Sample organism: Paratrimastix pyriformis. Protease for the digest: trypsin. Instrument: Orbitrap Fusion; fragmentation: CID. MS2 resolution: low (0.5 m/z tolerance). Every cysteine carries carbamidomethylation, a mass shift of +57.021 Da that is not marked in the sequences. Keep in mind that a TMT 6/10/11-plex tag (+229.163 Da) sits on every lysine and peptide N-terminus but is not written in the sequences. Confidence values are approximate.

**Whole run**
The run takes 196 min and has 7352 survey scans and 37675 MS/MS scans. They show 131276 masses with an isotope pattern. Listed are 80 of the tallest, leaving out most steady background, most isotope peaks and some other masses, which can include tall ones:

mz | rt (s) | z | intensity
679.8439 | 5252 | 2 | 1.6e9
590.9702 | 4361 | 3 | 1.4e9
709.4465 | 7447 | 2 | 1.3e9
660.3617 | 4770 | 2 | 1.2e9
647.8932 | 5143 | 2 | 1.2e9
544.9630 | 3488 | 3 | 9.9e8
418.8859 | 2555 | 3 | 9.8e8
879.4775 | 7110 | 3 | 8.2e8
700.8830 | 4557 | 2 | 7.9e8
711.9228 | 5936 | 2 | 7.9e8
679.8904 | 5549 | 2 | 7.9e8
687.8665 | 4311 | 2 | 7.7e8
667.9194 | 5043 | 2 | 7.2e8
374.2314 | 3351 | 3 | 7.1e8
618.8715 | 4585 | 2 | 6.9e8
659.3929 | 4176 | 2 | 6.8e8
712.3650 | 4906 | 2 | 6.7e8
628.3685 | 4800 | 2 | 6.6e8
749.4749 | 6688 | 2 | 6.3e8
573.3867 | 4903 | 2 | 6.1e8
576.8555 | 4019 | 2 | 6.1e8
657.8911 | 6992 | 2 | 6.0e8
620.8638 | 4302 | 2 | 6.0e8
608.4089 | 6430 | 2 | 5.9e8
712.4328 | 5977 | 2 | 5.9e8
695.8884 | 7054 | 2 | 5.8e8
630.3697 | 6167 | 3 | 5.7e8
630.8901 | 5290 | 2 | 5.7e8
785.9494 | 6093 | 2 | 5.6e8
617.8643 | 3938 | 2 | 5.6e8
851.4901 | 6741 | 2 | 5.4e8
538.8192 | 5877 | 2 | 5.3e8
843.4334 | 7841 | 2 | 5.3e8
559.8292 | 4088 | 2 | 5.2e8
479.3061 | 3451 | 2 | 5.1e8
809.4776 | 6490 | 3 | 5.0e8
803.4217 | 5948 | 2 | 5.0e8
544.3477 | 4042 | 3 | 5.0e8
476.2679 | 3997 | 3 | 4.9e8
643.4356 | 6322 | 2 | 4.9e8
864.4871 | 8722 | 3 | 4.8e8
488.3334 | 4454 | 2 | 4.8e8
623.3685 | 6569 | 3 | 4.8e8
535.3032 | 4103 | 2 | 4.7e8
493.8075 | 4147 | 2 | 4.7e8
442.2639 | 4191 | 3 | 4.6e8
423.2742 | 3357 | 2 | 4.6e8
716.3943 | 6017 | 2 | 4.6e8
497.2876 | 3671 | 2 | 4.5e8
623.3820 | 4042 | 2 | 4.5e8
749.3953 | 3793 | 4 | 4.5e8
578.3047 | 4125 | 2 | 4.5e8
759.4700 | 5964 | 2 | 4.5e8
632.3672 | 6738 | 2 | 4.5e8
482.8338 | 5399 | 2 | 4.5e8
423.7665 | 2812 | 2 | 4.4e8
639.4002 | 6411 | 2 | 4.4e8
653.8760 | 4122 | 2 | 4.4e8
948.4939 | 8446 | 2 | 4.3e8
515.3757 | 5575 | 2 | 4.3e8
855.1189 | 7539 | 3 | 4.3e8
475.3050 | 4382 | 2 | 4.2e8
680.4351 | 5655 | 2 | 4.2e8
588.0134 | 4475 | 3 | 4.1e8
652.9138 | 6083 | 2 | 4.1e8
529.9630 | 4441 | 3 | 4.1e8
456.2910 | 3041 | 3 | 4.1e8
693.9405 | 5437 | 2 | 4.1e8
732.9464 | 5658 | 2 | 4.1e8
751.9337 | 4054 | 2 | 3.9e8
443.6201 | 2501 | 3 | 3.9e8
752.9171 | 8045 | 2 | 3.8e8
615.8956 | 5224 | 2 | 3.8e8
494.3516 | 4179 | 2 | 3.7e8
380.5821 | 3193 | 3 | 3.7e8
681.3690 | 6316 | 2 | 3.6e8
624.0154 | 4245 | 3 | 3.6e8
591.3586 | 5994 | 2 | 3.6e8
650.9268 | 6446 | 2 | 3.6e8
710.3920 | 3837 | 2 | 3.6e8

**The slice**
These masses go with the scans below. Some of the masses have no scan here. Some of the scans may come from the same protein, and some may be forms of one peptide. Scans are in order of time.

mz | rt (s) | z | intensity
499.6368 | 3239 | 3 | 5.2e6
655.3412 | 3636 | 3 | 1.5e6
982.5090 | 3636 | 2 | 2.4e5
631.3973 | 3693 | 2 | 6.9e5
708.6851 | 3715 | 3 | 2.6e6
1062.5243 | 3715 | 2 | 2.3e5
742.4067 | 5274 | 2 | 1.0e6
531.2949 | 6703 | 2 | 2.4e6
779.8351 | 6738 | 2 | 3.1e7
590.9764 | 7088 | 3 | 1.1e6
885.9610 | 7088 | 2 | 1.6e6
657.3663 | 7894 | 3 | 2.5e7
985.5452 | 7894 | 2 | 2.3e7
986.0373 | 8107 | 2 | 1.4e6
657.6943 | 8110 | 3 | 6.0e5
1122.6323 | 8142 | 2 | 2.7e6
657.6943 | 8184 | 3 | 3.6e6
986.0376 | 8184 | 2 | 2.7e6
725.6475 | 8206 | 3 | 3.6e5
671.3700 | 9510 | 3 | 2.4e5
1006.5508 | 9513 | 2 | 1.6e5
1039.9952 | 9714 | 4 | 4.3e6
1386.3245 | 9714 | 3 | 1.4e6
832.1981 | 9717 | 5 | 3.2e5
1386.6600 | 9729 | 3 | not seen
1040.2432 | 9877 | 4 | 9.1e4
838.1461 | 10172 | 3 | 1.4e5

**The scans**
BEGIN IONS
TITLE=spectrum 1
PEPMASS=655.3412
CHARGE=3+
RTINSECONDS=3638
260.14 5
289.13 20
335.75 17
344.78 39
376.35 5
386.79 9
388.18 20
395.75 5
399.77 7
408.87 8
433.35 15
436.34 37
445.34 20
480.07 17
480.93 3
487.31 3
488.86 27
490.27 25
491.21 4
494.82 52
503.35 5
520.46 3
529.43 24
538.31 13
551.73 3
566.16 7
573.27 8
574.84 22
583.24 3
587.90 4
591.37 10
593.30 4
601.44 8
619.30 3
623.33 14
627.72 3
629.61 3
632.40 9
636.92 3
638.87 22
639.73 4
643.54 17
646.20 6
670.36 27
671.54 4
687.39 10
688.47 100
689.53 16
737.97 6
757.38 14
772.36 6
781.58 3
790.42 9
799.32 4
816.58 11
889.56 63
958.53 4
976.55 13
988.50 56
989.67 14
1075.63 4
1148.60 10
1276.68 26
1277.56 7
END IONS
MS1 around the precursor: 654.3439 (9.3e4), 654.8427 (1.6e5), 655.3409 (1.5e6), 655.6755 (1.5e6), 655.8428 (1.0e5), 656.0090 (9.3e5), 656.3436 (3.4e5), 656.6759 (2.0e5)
Interpretation: GNCQTVVCQPTGGK
Confidence in the match: 0.99
Other possibilities: none in contention
Assignments: y(5)++ at 344.78, y(1) at 376.35, y(6)++ at 408.87, y(2) at 433.35, b(6)++ at 445.34, y(7)++ at 488.86, y(3) at 490.27, y(3) isotope at 491.21, b(7)++ at 494.82, y(8)-H2O++ at 529.43, y(8)++ at 538.31, b(8)++ at 574.84, y(9)++ at 587.90, y(4) at 591.37, y(5)-H2O at 670.36, y(5)-H2O isotope at 671.54, b(10)++ at 687.39, y(5) at 688.47, y(5) isotope at 689.53, b(11)++ at 737.97, b(12)-H2O++ at 757.38, b(5)-H2O at 772.36, b(5) at 790.42, y(6) at 816.58, b(6) at 889.56, y(7)-H2O at 958.53, y(7) at 976.55, b(7) at 988.50, b(7) isotope at 989.67, y(8) at 1075.63, b(8) at 1148.60, b(9) at 1276.68, b(9) isotope at 1277.56

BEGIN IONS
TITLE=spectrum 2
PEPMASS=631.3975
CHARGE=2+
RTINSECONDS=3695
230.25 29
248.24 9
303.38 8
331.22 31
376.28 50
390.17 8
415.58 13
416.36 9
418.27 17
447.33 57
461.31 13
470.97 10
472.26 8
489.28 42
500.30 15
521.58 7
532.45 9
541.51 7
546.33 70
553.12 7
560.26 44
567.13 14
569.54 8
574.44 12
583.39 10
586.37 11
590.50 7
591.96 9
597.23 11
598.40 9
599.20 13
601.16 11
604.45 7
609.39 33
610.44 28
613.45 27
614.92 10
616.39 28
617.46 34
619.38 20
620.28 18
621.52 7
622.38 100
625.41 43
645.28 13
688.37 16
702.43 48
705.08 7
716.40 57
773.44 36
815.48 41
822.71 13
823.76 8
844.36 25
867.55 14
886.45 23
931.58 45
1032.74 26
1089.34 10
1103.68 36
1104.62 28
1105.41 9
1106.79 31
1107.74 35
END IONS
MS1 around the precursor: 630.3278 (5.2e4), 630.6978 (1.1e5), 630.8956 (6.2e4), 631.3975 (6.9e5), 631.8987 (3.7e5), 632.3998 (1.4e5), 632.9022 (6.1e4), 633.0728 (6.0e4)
Interpretation: TSAAGVVAK
Confidence in the match: 0.99
Other possibilities: none in contention
Assignments: a(1) at 303.38, b(1) at 331.22, y(1) at 376.28, a(2) at 390.17, b(2) at 418.27, y(2) at 447.33, a(3) at 461.31, b(3)-NH3 at 472.26, b(3) at 489.28, y(3) at 546.33, b(4) at 560.26, b(5) at 617.46, p-H2O++ at 622.38, a(6) at 688.37, y(5) at 702.43, b(6) at 716.40, y(6) at 773.44, b(7) at 815.48, b(8) at 886.45, y(8) at 931.58

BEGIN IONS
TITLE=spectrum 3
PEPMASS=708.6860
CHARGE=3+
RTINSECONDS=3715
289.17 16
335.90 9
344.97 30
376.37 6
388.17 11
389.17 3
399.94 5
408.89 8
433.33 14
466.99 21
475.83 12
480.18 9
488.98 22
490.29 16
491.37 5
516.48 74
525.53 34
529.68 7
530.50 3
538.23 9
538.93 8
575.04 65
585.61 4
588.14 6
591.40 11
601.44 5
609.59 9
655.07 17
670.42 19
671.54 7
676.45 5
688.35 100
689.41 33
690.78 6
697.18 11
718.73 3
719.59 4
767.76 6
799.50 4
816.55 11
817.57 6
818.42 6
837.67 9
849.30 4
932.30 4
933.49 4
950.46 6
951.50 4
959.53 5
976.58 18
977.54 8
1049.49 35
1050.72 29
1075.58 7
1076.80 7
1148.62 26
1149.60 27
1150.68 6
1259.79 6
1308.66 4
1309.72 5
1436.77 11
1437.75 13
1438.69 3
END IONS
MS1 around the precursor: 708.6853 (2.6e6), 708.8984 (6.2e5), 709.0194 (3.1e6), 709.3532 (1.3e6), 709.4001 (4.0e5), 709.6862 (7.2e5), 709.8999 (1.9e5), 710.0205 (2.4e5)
Against scan 1, this peptide measures about 160.03 Da heavier. Shared peaks include scan 1's y(5)++, y(6), y(6)++, y(7), y(7)++, y(8), y(8)++ and y(9)++. Moved by the same mass, divided by the ion's charge: that scan's b(5) to 950.46 (b(6) here), b(6) to 1049.49 (b(7) here), b(6)++ to 525.53 (b(7)++ here), b(7) to 1148.62 (b(8) here), b(7)++ to 575.04 (b(8)++ here).
Interpretation: CGNCQTVVCQPTGGK
Confidence in the match: 0.99
Other possibilities: none in contention
Assignments: y(5)++ at 344.97, y(1) at 376.37, y(6)++ at 408.89, y(2) at 433.33, b(6)++ at 475.83, y(7)++ at 488.98, y(3) at 490.29, y(3) isotope at 491.37, b(7)-H2O++ at 516.48, b(7)++ at 525.53, y(8)++ at 538.23, b(8)++ at 575.04, y(9)++ at 588.14, y(4) at 591.40, b(9)++ at 655.07, y(5)-H2O at 670.42, y(5)-H2O isotope at 671.54, y(5) at 688.35, y(5) isotope at 689.41, y(6)-NH3 at 799.50, y(6) at 816.55, y(6) isotope at 817.57, b(13)-H2O++ at 837.67, b(5) at 849.30, b(6)-NH3 at 933.49, b(6) at 950.46, b(6) isotope at 951.50, y(7)-NH3 at 959.53, y(7) at 976.58, y(7) isotope at 977.54, b(7) at 1049.49, y(8) at 1075.58, b(8) at 1148.62, b(9) at 1308.66, b(10) at 1436.77

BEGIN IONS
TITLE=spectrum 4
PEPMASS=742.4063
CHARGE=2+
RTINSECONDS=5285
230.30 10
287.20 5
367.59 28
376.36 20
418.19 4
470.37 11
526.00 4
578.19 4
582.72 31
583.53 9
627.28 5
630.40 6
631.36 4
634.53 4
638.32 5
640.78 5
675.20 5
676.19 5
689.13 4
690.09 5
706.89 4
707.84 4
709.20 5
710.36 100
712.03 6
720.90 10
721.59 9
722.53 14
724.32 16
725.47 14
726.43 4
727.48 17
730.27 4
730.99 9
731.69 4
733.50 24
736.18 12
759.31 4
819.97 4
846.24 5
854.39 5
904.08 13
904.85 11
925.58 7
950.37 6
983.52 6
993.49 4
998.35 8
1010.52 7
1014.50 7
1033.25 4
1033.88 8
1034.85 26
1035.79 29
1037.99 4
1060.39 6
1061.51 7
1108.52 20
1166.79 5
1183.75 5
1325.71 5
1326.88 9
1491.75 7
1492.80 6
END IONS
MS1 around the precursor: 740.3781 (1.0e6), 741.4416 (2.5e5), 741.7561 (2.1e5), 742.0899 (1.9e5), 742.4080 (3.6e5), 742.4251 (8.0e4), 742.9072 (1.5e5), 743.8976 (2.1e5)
Interpretation: ASLEESFDK
Confidence in the match: 0.99
Other possibilities: none in contention
Assignments: y(1) at 376.36, b(4) at 630.40, y(3) at 638.32, p-H2O++ at 733.50, b(5) at 759.31, y(5) at 854.39, y(6) at 983.52, b(7) at 993.49, b(8) at 1108.52, y(8) at 1183.75

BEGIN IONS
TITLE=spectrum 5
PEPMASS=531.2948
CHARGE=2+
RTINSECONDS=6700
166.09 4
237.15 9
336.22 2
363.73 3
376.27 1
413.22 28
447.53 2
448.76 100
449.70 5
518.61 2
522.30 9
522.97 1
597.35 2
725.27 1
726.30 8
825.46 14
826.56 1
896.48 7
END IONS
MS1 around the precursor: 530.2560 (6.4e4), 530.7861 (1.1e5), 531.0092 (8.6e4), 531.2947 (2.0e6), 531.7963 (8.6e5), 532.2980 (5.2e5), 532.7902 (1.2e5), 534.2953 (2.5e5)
Interpretation: NGPVEVAF
Confidence in the match: 0.99
Other possibilities: none in contention
Assignments: y(1) at 166.09, y(2) at 237.15, y(3) at 336.22, p-H2O++ at 522.30, b(4) at 597.35, b(5) at 726.30, b(6) at 825.46, b(6) isotope at 826.56, b(7) at 896.48

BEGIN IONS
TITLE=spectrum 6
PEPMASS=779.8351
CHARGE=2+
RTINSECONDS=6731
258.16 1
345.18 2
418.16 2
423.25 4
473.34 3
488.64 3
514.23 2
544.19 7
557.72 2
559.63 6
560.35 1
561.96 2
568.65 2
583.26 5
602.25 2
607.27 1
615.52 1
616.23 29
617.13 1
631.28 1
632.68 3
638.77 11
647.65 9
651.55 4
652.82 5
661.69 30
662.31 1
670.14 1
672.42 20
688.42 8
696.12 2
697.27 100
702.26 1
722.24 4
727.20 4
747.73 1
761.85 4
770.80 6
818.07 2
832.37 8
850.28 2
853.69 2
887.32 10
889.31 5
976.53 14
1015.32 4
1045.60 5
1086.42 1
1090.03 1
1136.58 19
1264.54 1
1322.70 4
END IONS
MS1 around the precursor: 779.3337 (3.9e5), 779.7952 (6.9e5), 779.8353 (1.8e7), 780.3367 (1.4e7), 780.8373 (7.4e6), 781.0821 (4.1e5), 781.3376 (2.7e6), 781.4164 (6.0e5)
Interpretation: DQAQCGSCWAF
Confidence in the match: 0.99
Other possibilities: none in contention
Assignments: y(3) at 423.25, b(2) at 473.34, b(3) at 544.19, y(4) at 583.26, b(4) at 672.42, y(6) at 727.20, p-H2O++ at 770.80, b(5) at 832.37, y(7) at 887.32, b(6) at 889.31, b(7) at 976.53, y(8) at 1015.32, b(8) at 1136.58, b(9) at 1322.70

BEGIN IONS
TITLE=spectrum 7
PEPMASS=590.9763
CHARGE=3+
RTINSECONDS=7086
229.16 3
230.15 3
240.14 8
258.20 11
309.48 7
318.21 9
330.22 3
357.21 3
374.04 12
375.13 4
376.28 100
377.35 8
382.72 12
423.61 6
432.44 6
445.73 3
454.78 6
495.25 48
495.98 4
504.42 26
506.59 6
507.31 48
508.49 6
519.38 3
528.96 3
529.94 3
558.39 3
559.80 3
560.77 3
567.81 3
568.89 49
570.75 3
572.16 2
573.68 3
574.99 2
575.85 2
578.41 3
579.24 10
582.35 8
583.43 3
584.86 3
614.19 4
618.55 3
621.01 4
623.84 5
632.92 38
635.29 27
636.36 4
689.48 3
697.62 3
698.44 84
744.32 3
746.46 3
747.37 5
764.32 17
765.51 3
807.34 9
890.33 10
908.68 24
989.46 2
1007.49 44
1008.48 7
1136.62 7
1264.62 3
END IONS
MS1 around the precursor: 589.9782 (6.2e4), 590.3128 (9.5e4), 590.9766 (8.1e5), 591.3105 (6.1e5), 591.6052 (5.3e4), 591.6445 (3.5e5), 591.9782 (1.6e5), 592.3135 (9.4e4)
Interpretation: FEDWTVEQMK
Confidence in the match: 0.99
Other possibilities: none in contention
Assignments: y(3)++ at 318.21, y(1) at 376.28, y(4)++ at 382.72, y(5)++ at 432.44, b(5)++ at 454.78, b(6)-H2O++ at 495.25, b(6)++ at 504.42, y(2) at 507.31, y(2) isotope at 508.49, b(7)++ at 568.89, b(8)++ at 632.92, y(3) at 635.29, y(3) isotope at 636.36, y(4)-H2O at 746.46, y(4)-NH3 at 747.37, y(4) at 764.32, y(4) isotope at 765.51, b(4) at 807.34, b(5)-H2O at 890.33, b(5) at 908.68, b(6)-H2O at 989.46, b(6) at 1007.49, b(6) isotope at 1008.48, b(7) at 1136.62, b(8) at 1264.62

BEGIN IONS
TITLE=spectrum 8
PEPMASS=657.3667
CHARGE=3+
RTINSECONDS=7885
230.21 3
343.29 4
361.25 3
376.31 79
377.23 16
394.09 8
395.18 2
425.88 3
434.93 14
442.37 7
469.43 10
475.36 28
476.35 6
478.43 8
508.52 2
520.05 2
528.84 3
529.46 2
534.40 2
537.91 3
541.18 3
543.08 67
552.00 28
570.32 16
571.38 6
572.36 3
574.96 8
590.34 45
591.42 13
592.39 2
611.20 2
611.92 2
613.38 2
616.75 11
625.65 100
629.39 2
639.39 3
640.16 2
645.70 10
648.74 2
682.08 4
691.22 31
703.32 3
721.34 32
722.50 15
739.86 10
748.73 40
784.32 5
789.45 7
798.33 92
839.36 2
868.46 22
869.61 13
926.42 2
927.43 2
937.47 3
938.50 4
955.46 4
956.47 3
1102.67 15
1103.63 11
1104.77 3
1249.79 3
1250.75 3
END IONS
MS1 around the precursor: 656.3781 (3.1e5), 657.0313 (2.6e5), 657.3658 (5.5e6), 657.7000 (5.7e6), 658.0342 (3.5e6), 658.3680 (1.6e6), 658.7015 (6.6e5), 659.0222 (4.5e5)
Interpretation: LVQSPNSFFMDVK
Confidence in the match: 0.99
Other possibilities: none in contention
Assignments: b(1) at 343.29, y(4)++ at 361.25, y(1) at 376.31, y(1) isotope at 377.23, b(6)++ or y(5)++ at 434.93, b(2) at 442.37, b(7)-H2O++ at 469.43, y(2) at 475.36, y(2) isotope at 476.35, b(7)++ at 478.43, y(6)++ at 508.52, y(7)++ or b(8)++ at 552.00, b(3) at 570.32, b(3) isotope at 571.38, y(3) at 590.34, y(3) isotope at 591.42, b(9)++ at 625.65, a(4) at 629.39, b(4)-H2O at 639.39, b(10)++ at 691.22, y(4)-H2O at 703.32, y(4) at 721.34, y(4) isotope at 722.50, b(11)-H2O++ or b(11)-NH3++ at 739.86, b(11)++ at 748.73, b(12)++ at 798.33, y(5) or b(6) at 868.46, b(7)-H2O at 937.47, b(7)-NH3 at 938.50, b(7) at 955.46, b(7) isotope at 956.47, b(8) or y(7) at 1102.67, b(9) at 1249.79

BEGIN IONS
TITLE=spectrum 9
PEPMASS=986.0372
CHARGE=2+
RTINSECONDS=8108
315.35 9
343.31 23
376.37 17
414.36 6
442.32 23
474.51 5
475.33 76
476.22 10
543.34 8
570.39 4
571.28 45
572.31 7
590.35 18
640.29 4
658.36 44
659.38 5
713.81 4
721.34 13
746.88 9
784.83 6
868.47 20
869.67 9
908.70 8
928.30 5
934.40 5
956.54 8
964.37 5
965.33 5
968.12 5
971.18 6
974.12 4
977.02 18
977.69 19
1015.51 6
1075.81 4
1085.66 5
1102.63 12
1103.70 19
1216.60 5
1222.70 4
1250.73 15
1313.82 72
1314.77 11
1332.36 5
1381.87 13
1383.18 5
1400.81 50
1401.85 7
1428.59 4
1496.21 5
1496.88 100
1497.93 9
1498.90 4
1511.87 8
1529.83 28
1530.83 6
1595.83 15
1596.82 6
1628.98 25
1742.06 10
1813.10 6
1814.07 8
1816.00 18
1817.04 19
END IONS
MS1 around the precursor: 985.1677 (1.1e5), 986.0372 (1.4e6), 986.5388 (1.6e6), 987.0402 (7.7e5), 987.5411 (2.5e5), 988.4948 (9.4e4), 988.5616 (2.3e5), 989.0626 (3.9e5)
Relative to scan 8, the neutral mass is about 0.98 Da heavier. The peaks in common include scan 8's b(1), b(2), y(1), y(2), y(3) and y(4).
Interpretation: LVQ[Deamidated]SPNSFFMDVK
Confidence in the match: 0.98
Other possibilities: none in contention
Assignments: a(1) at 315.35, b(1) at 343.31, y(1) at 376.37, a(2) at 414.36, b(2) at 442.32, y(2) at 475.33, y(2) isotope at 476.22, a(3) at 543.34, b(3) at 571.28, b(3) isotope at 572.31, y(3) at 590.35, b(4)-H2O at 640.29, b(4) at 658.36, b(4) isotope at 659.38, y(4) at 721.34, y(5) at 868.47, b(7) at 956.54, p-H2O++ at 977.02, y(6) at 1015.51, y(7) at 1102.63, b(8) at 1103.70, y(8) at 1216.60, a(9) at 1222.70, b(9) at 1250.73, y(9) at 1313.82, y(9) isotope at 1314.77, b(10) at 1381.87, y(10) at 1400.81, y(10) isotope at 1401.85, b(11) at 1496.88, b(11) isotope at 1497.93, y(11)-H2O at 1511.87, y(11) at 1529.83, y(11) isotope at 1530.83, b(12) at 1595.83, b(12) isotope at 1596.82, y(12) at 1628.98

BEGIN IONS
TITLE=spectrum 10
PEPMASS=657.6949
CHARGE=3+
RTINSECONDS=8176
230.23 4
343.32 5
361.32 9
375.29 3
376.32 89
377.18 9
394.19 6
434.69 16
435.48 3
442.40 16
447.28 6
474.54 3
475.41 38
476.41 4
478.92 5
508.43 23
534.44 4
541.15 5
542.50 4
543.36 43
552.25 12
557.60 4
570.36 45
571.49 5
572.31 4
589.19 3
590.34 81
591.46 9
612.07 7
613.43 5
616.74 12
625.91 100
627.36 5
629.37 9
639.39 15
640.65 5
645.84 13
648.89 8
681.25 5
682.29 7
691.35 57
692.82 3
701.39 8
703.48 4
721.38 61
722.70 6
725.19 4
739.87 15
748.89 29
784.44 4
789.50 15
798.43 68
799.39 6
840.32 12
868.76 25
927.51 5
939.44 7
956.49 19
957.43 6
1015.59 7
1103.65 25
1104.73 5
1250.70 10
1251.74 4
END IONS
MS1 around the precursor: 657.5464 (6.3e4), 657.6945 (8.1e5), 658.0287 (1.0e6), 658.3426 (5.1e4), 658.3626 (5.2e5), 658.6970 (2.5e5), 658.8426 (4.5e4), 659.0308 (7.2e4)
Same neutral mass as scan 9, at another charge. A modification may sit on another residue here, which would move the fragments between the two sites. The peaks in common include that scan's b(8), b(9), y(1), y(2), y(3), y(4), y(5) and y(6).
Interpretation: LVQSPN[Deamidated]SFFMDVK
Confidence in the match: 0.90
Other possibilities: none in contention
Assignments: b(1) at 343.32, y(4)++ at 361.32, y(1) at 376.32, y(1) isotope at 377.18, y(5)++ at 434.69, b(2) at 442.40, y(2) at 475.41, y(2) isotope at 476.41, b(7)++ at 478.92, y(6)++ at 508.43, a(3) at 542.50, b(8)++ or y(7)++ at 552.25, b(3) at 570.36, b(3) isotope at 571.49, y(3) at 590.34, y(3) isotope at 591.46, b(9)-H2O++ at 616.74, b(9)++ at 625.91, a(4) at 629.37, b(4)-H2O at 639.39, y(9)-H2O++ at 648.89, b(10)++ at 691.35, y(10)++ at 701.39, y(4)-H2O at 703.48, y(4) at 721.38, b(11)-H2O++ at 739.87, b(11)++ at 748.89, b(12)-H2O++ at 789.50, b(12)++ at 798.43, y(5) at 868.76, b(7) at 956.49, b(7) isotope at 957.43, y(6) at 1015.59, b(8) at 1103.65, b(8) isotope at 1104.73, b(9) at 1250.70, b(9) isotope at 1251.74

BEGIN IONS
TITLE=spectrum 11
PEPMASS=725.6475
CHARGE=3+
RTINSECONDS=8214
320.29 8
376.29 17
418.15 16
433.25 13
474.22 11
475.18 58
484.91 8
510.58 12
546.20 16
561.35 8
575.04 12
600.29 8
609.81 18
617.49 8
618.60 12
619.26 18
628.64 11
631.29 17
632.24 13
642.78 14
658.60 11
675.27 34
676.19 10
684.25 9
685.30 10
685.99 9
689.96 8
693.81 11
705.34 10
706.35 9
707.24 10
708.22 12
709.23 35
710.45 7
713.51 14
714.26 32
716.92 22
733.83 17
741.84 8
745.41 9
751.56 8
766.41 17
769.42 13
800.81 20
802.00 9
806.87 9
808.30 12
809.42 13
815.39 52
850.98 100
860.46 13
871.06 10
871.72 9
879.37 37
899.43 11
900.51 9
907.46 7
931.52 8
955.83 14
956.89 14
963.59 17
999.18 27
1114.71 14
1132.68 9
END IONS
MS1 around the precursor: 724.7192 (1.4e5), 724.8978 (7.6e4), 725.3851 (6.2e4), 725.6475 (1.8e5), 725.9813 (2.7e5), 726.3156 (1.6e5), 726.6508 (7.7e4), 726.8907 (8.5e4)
Interpretation: GTN[Deamidated]ECDIESMVYAGPAAC
Confidence in the match: 0.80
Other possibilities: other 0.20
Assignments: y(4) at 418.15, y(5) at 475.18, y(6) at 546.20, b(10)-H2O++ at 675.27, b(10)++ at 684.25, y(7) at 709.23, b(11)++ at 733.83, y(8) at 808.30, b(12)++ at 815.39, b(13)++ at 850.98, b(14)++ at 879.37, b(6) at 907.46, b(16)++ at 963.59, b(17)++ at 999.18

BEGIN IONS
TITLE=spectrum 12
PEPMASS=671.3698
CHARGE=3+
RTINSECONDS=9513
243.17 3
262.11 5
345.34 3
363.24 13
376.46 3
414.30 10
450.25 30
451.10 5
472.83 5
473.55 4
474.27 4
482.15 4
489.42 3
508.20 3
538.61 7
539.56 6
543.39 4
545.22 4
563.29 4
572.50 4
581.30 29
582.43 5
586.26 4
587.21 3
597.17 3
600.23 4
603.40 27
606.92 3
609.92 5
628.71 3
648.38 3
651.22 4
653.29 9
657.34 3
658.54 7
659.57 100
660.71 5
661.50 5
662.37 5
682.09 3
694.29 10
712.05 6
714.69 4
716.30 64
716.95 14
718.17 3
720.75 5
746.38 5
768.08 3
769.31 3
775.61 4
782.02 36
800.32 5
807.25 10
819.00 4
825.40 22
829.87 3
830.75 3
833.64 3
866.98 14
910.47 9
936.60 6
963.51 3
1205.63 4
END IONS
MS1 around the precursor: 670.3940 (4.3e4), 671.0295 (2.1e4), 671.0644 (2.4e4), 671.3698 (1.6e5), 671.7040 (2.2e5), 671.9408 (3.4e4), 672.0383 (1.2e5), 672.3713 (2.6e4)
Interpretation: LLNTEYIEILMSTSR
Confidence in the match: 0.99
Other possibilities: none in contention
Assignments: y(2) at 262.11, y(3) at 363.24, y(4) at 450.25, y(4) isotope at 451.10, y(5)-H2O at 563.29, y(5) at 581.30, y(5) isotope at 582.43, b(8)++ at 603.40, y(10)++ at 606.92, b(4)-H2O at 653.29, b(9)++ at 659.57, y(6) at 694.29, b(10)++ at 716.30, b(11)++ at 782.02, y(7) at 807.25, b(12)++ at 825.40, b(13)-H2O++ at 866.98, b(14)-H2O++ at 910.47, y(8) at 936.60, b(6) at 963.51, b(8) at 1205.63

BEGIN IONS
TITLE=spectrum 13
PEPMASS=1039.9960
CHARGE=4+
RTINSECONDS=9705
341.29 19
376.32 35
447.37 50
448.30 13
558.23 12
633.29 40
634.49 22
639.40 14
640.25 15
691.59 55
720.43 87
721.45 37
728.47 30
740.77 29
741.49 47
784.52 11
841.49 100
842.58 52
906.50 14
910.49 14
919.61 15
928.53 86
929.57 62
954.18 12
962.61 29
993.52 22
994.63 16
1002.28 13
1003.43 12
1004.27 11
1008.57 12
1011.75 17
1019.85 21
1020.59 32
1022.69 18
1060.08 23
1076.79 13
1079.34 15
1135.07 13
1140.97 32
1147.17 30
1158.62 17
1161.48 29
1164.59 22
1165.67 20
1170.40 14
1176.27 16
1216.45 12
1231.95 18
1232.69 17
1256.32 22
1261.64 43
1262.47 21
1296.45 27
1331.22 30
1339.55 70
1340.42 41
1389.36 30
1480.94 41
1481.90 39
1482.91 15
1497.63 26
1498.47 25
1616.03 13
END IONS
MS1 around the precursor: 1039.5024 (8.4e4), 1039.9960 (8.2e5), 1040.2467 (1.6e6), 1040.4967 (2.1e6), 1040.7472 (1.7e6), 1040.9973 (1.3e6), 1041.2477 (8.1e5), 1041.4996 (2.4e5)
Interpretation: CPAGLLSPQDLVSCDYLDSGCNGGNLGNSWSWAK
Confidence in the match: 0.90
Other possibilities: none in contention
Assignments: y(1) at 376.32, y(2) at 447.37, y(2) isotope at 448.30, b(3) at 558.23, y(3) at 633.29, y(9)++ at 639.40, b(11)++ at 691.59, y(4) at 720.43, y(4) isotope at 721.45, b(5) at 728.47, b(6) at 841.49, b(6) isotope at 842.58, y(5) at 906.50, b(7)-H2O at 910.49, b(7) at 928.53, b(7) isotope at 929.57, y(16)++ at 962.61, y(6) at 993.52, y(6) isotope at 994.63, y(17)++ at 1019.85, b(17)++ at 1060.08, y(18)++ at 1076.79, b(19)++ at 1161.48, y(8) at 1164.59, y(8) isotope at 1165.67, y(22)++ at 1339.55, b(12) at 1480.94, b(12) isotope at 1481.90, b(26)++ at 1497.63

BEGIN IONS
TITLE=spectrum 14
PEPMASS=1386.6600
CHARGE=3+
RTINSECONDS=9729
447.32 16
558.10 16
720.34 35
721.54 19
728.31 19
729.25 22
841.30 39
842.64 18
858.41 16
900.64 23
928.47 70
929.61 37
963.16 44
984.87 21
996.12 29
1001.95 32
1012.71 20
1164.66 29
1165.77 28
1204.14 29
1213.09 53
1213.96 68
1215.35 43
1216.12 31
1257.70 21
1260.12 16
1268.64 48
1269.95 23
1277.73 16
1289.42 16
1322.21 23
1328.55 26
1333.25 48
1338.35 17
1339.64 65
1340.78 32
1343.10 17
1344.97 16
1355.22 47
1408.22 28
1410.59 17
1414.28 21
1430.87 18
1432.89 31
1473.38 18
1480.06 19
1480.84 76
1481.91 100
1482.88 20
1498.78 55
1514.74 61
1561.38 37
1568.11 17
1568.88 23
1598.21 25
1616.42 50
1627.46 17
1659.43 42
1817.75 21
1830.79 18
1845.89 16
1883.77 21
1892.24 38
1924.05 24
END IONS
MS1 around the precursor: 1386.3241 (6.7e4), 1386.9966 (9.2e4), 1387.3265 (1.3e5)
Interpretation: CPAGLLSPQDLVSCDYLDSGCNGGNLGNSWSWAK at M+1
Confidence in the match: 0.60
Other possibilities: CPAGLLSPQDLVSCDYLDSGCN[Deamidated]GGNLGNSWSWAK 0.15; CPAGLLSPQDLVSCDYLDSGCNGGN[Deamidated]LGNSWSWAK 0.10; other 0.15
Assignments, assuming the first: y(2) at 447.32, y(4) at 720.34, b(5) at 728.31, b(6) at 841.30, b(7) at 928.47, b(7) isotope at 929.61, y(8) at 1164.66, y(20)++ at 1215.35, b(10) at 1268.64, b(21)++ at 1269.95, y(9) at 1277.73, b(23)++ at 1355.22, b(12) at 1480.84, y(16) at 1924.05

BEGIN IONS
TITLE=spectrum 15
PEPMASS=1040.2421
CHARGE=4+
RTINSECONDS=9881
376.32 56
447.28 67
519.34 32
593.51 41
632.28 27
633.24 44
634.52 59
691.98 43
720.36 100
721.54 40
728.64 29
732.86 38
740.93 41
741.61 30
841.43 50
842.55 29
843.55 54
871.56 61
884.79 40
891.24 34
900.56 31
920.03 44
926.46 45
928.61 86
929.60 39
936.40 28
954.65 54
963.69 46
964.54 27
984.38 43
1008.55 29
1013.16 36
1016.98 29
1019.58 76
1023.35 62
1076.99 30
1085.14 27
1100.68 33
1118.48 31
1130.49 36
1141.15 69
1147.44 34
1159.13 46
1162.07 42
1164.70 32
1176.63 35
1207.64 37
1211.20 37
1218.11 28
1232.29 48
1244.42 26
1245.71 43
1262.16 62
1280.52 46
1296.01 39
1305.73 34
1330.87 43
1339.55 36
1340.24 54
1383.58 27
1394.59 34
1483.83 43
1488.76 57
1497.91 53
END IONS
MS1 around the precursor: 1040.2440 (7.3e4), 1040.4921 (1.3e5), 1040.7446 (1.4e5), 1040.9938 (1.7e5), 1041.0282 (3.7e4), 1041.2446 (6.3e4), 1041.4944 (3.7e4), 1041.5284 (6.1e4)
Relative to scan 13, the neutral mass is about 0.98 Da heavier. Shared peaks include scan 13's b(26)++, y(1), y(2), y(3), y(4), y(8), y(18)++ and y(22)++.
Interpretation: CPAGLLSPQDLVSCDYLDSGCN[Deamidated]GGNLGNSWSWAK
Confidence in the match: 0.55
Other possibilities: CPAGLLSPQDLVSCDYLDSGCNGGN[Deamidated]LGNSWSWAK 0.25; other 0.20
Assignments, assuming the first: y(1) at 376.32, y(2) at 447.28, y(3) at 633.24, y(4) at 720.36, y(4) isotope at 721.54, b(5) at 728.64, b(6) at 841.43, b(6) isotope at 842.55, b(7) at 928.61, b(7) isotope at 929.60, b(8)-NH3 at 1008.55, y(18)++ at 1076.99, y(8) at 1164.70, y(21)++ at 1296.01, y(22)++ at 1339.55, b(26)++ at 1497.91

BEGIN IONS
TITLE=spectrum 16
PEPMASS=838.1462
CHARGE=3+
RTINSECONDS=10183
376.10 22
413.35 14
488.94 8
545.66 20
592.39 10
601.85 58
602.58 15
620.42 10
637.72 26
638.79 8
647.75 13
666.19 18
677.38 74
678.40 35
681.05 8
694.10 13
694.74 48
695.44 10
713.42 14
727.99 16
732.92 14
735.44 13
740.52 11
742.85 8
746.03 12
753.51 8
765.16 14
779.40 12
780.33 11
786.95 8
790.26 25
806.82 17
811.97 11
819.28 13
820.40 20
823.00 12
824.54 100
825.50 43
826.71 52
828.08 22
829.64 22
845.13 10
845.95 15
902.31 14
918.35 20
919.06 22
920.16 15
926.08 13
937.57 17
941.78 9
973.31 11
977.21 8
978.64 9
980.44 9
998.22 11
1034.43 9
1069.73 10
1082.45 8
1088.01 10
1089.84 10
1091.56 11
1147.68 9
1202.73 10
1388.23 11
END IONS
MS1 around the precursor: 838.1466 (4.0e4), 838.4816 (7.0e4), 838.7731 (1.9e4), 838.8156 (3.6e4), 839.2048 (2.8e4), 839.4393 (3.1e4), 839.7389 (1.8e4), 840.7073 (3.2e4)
Interpretation: DLYQNLILAGGSTIFPGFK
Confidence in the match: 0.99
Other possibilities: none in contention
Assignments: y(1) at 376.10, b(8)++ at 601.85, y(10)++ at 620.42, b(9)++ at 637.72, b(10)++ at 666.19, y(4) at 677.38, y(4) isotope at 678.40, b(11)++ at 694.74, y(5) at 824.54, b(14)++ at 845.13, y(6) at 937.57, b(8) at 1202.73

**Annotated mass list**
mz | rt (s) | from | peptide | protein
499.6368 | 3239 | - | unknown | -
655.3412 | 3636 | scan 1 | GNCQTVVCQPTGGK | 40S ribosomal protein S27 (A0ABQ8UUK6)
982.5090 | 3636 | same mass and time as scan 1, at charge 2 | GNCQTVVCQPTGGK | 40S ribosomal protein S27 (A0ABQ8UUK6)
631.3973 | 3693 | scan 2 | TSAAGVVAK | Gut-specific cysteine proteinase (A0ABQ8UFJ1)
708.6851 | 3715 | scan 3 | CGNCQTVVCQPTGGK | 40S ribosomal protein S27 (A0ABQ8UUK6)
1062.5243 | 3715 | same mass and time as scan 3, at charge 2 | CGNCQTVVCQPTGGK | 40S ribosomal protein S27 (A0ABQ8UUK6)
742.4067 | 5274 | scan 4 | ASLEESFDK | Prohibitin (A0ABQ8UEU4)
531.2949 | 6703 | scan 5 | NGPVEVAF | Gut-specific cysteine proteinase (A0ABQ8UFJ1)
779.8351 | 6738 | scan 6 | DQAQCGSCWAF | Gut-specific cysteine proteinase (A0ABQ8UFJ1)
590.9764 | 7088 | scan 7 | FEDWTVEQMK | Gut-specific cysteine proteinase (A0ABQ8UFJ1)
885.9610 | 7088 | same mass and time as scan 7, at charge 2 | FEDWTVEQMK | Gut-specific cysteine proteinase (A0ABQ8UFJ1)
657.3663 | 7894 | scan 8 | LVQSPNSFFMDVK | 40S ribosomal protein S27 (A0ABQ8UUK6)
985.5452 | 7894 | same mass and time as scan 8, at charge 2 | LVQSPNSFFMDVK | 40S ribosomal protein S27 (A0ABQ8UUK6)
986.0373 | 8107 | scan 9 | LVQ[Deamidated]SPNSFFMDVK | 40S ribosomal protein S27 (A0ABQ8UUK6)
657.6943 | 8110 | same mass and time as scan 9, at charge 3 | LVQ[Deamidated]SPNSFFMDVK | 40S ribosomal protein S27 (A0ABQ8UUK6)
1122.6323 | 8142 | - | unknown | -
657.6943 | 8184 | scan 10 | LVQSPN[Deamidated]SFFMDVK | 40S ribosomal protein S27 (A0ABQ8UUK6)
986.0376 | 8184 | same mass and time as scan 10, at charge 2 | LVQSPN[Deamidated]SFFMDVK | 40S ribosomal protein S27 (A0ABQ8UUK6)
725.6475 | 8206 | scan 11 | GTN[Deamidated]ECDIESMVYAGPAAC (uncertain) | Gut-specific cysteine proteinase (A0ABQ8UFJ1), if the peptide is right
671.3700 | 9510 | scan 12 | LLNTEYIEILMSTSR | Prohibitin (A0ABQ8UEU4)
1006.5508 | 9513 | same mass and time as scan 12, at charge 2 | LLNTEYIEILMSTSR | Prohibitin (A0ABQ8UEU4)
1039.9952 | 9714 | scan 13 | CPAGLLSPQDLVSCDYLDSGCNGGNLGNSWSWAK | Gut-specific cysteine proteinase (A0ABQ8UFJ1)
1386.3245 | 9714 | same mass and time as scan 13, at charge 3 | CPAGLLSPQDLVSCDYLDSGCNGGNLGNSWSWAK | Gut-specific cysteine proteinase (A0ABQ8UFJ1)
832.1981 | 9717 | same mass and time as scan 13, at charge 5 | CPAGLLSPQDLVSCDYLDSGCNGGNLGNSWSWAK | Gut-specific cysteine proteinase (A0ABQ8UFJ1)
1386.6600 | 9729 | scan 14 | CPAGLLSPQDLVSCDYLDSGCNGGNLGNSWSWAK at M+1 (modification uncertain) | Gut-specific cysteine proteinase (A0ABQ8UFJ1)
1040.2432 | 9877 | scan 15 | CPAGLLSPQDLVSCDYLDSGCN[Deamidated]GGNLGNSWSWAK (uncertain) | Gut-specific cysteine proteinase (A0ABQ8UFJ1), if the peptide is right
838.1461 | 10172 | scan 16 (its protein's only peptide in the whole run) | DLYQNLILAGGSTIFPGFK | Actin (A0ABQ8UWP3) (rests on one peptide)

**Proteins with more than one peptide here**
- Scans 1, 3, 8, 9 and 10: 3 peptides of 40S ribosomal protein S27 (PAPYR_833, A0ABQ8UUK6). These scans cover residues 28-40 and 60-74 of its 87 residues.
- Scans 2, 5, 6, 7, 13 and 14: 5 peptides of Gut-specific cysteine proteinase (PAPYR_6315, A0ABQ8UFJ1). These scans cover residues 42-51, 92-102, 117-150, 163-171 and 205-212 of its 291 residues. Scans 11 and 15 may belong here too.
- Scans 4 and 12: 2 peptides of Prohibitin (PAPYR_9058, A0ABQ8UEU4). These scans cover residues 123-137 and 165-173 of its 270 residues.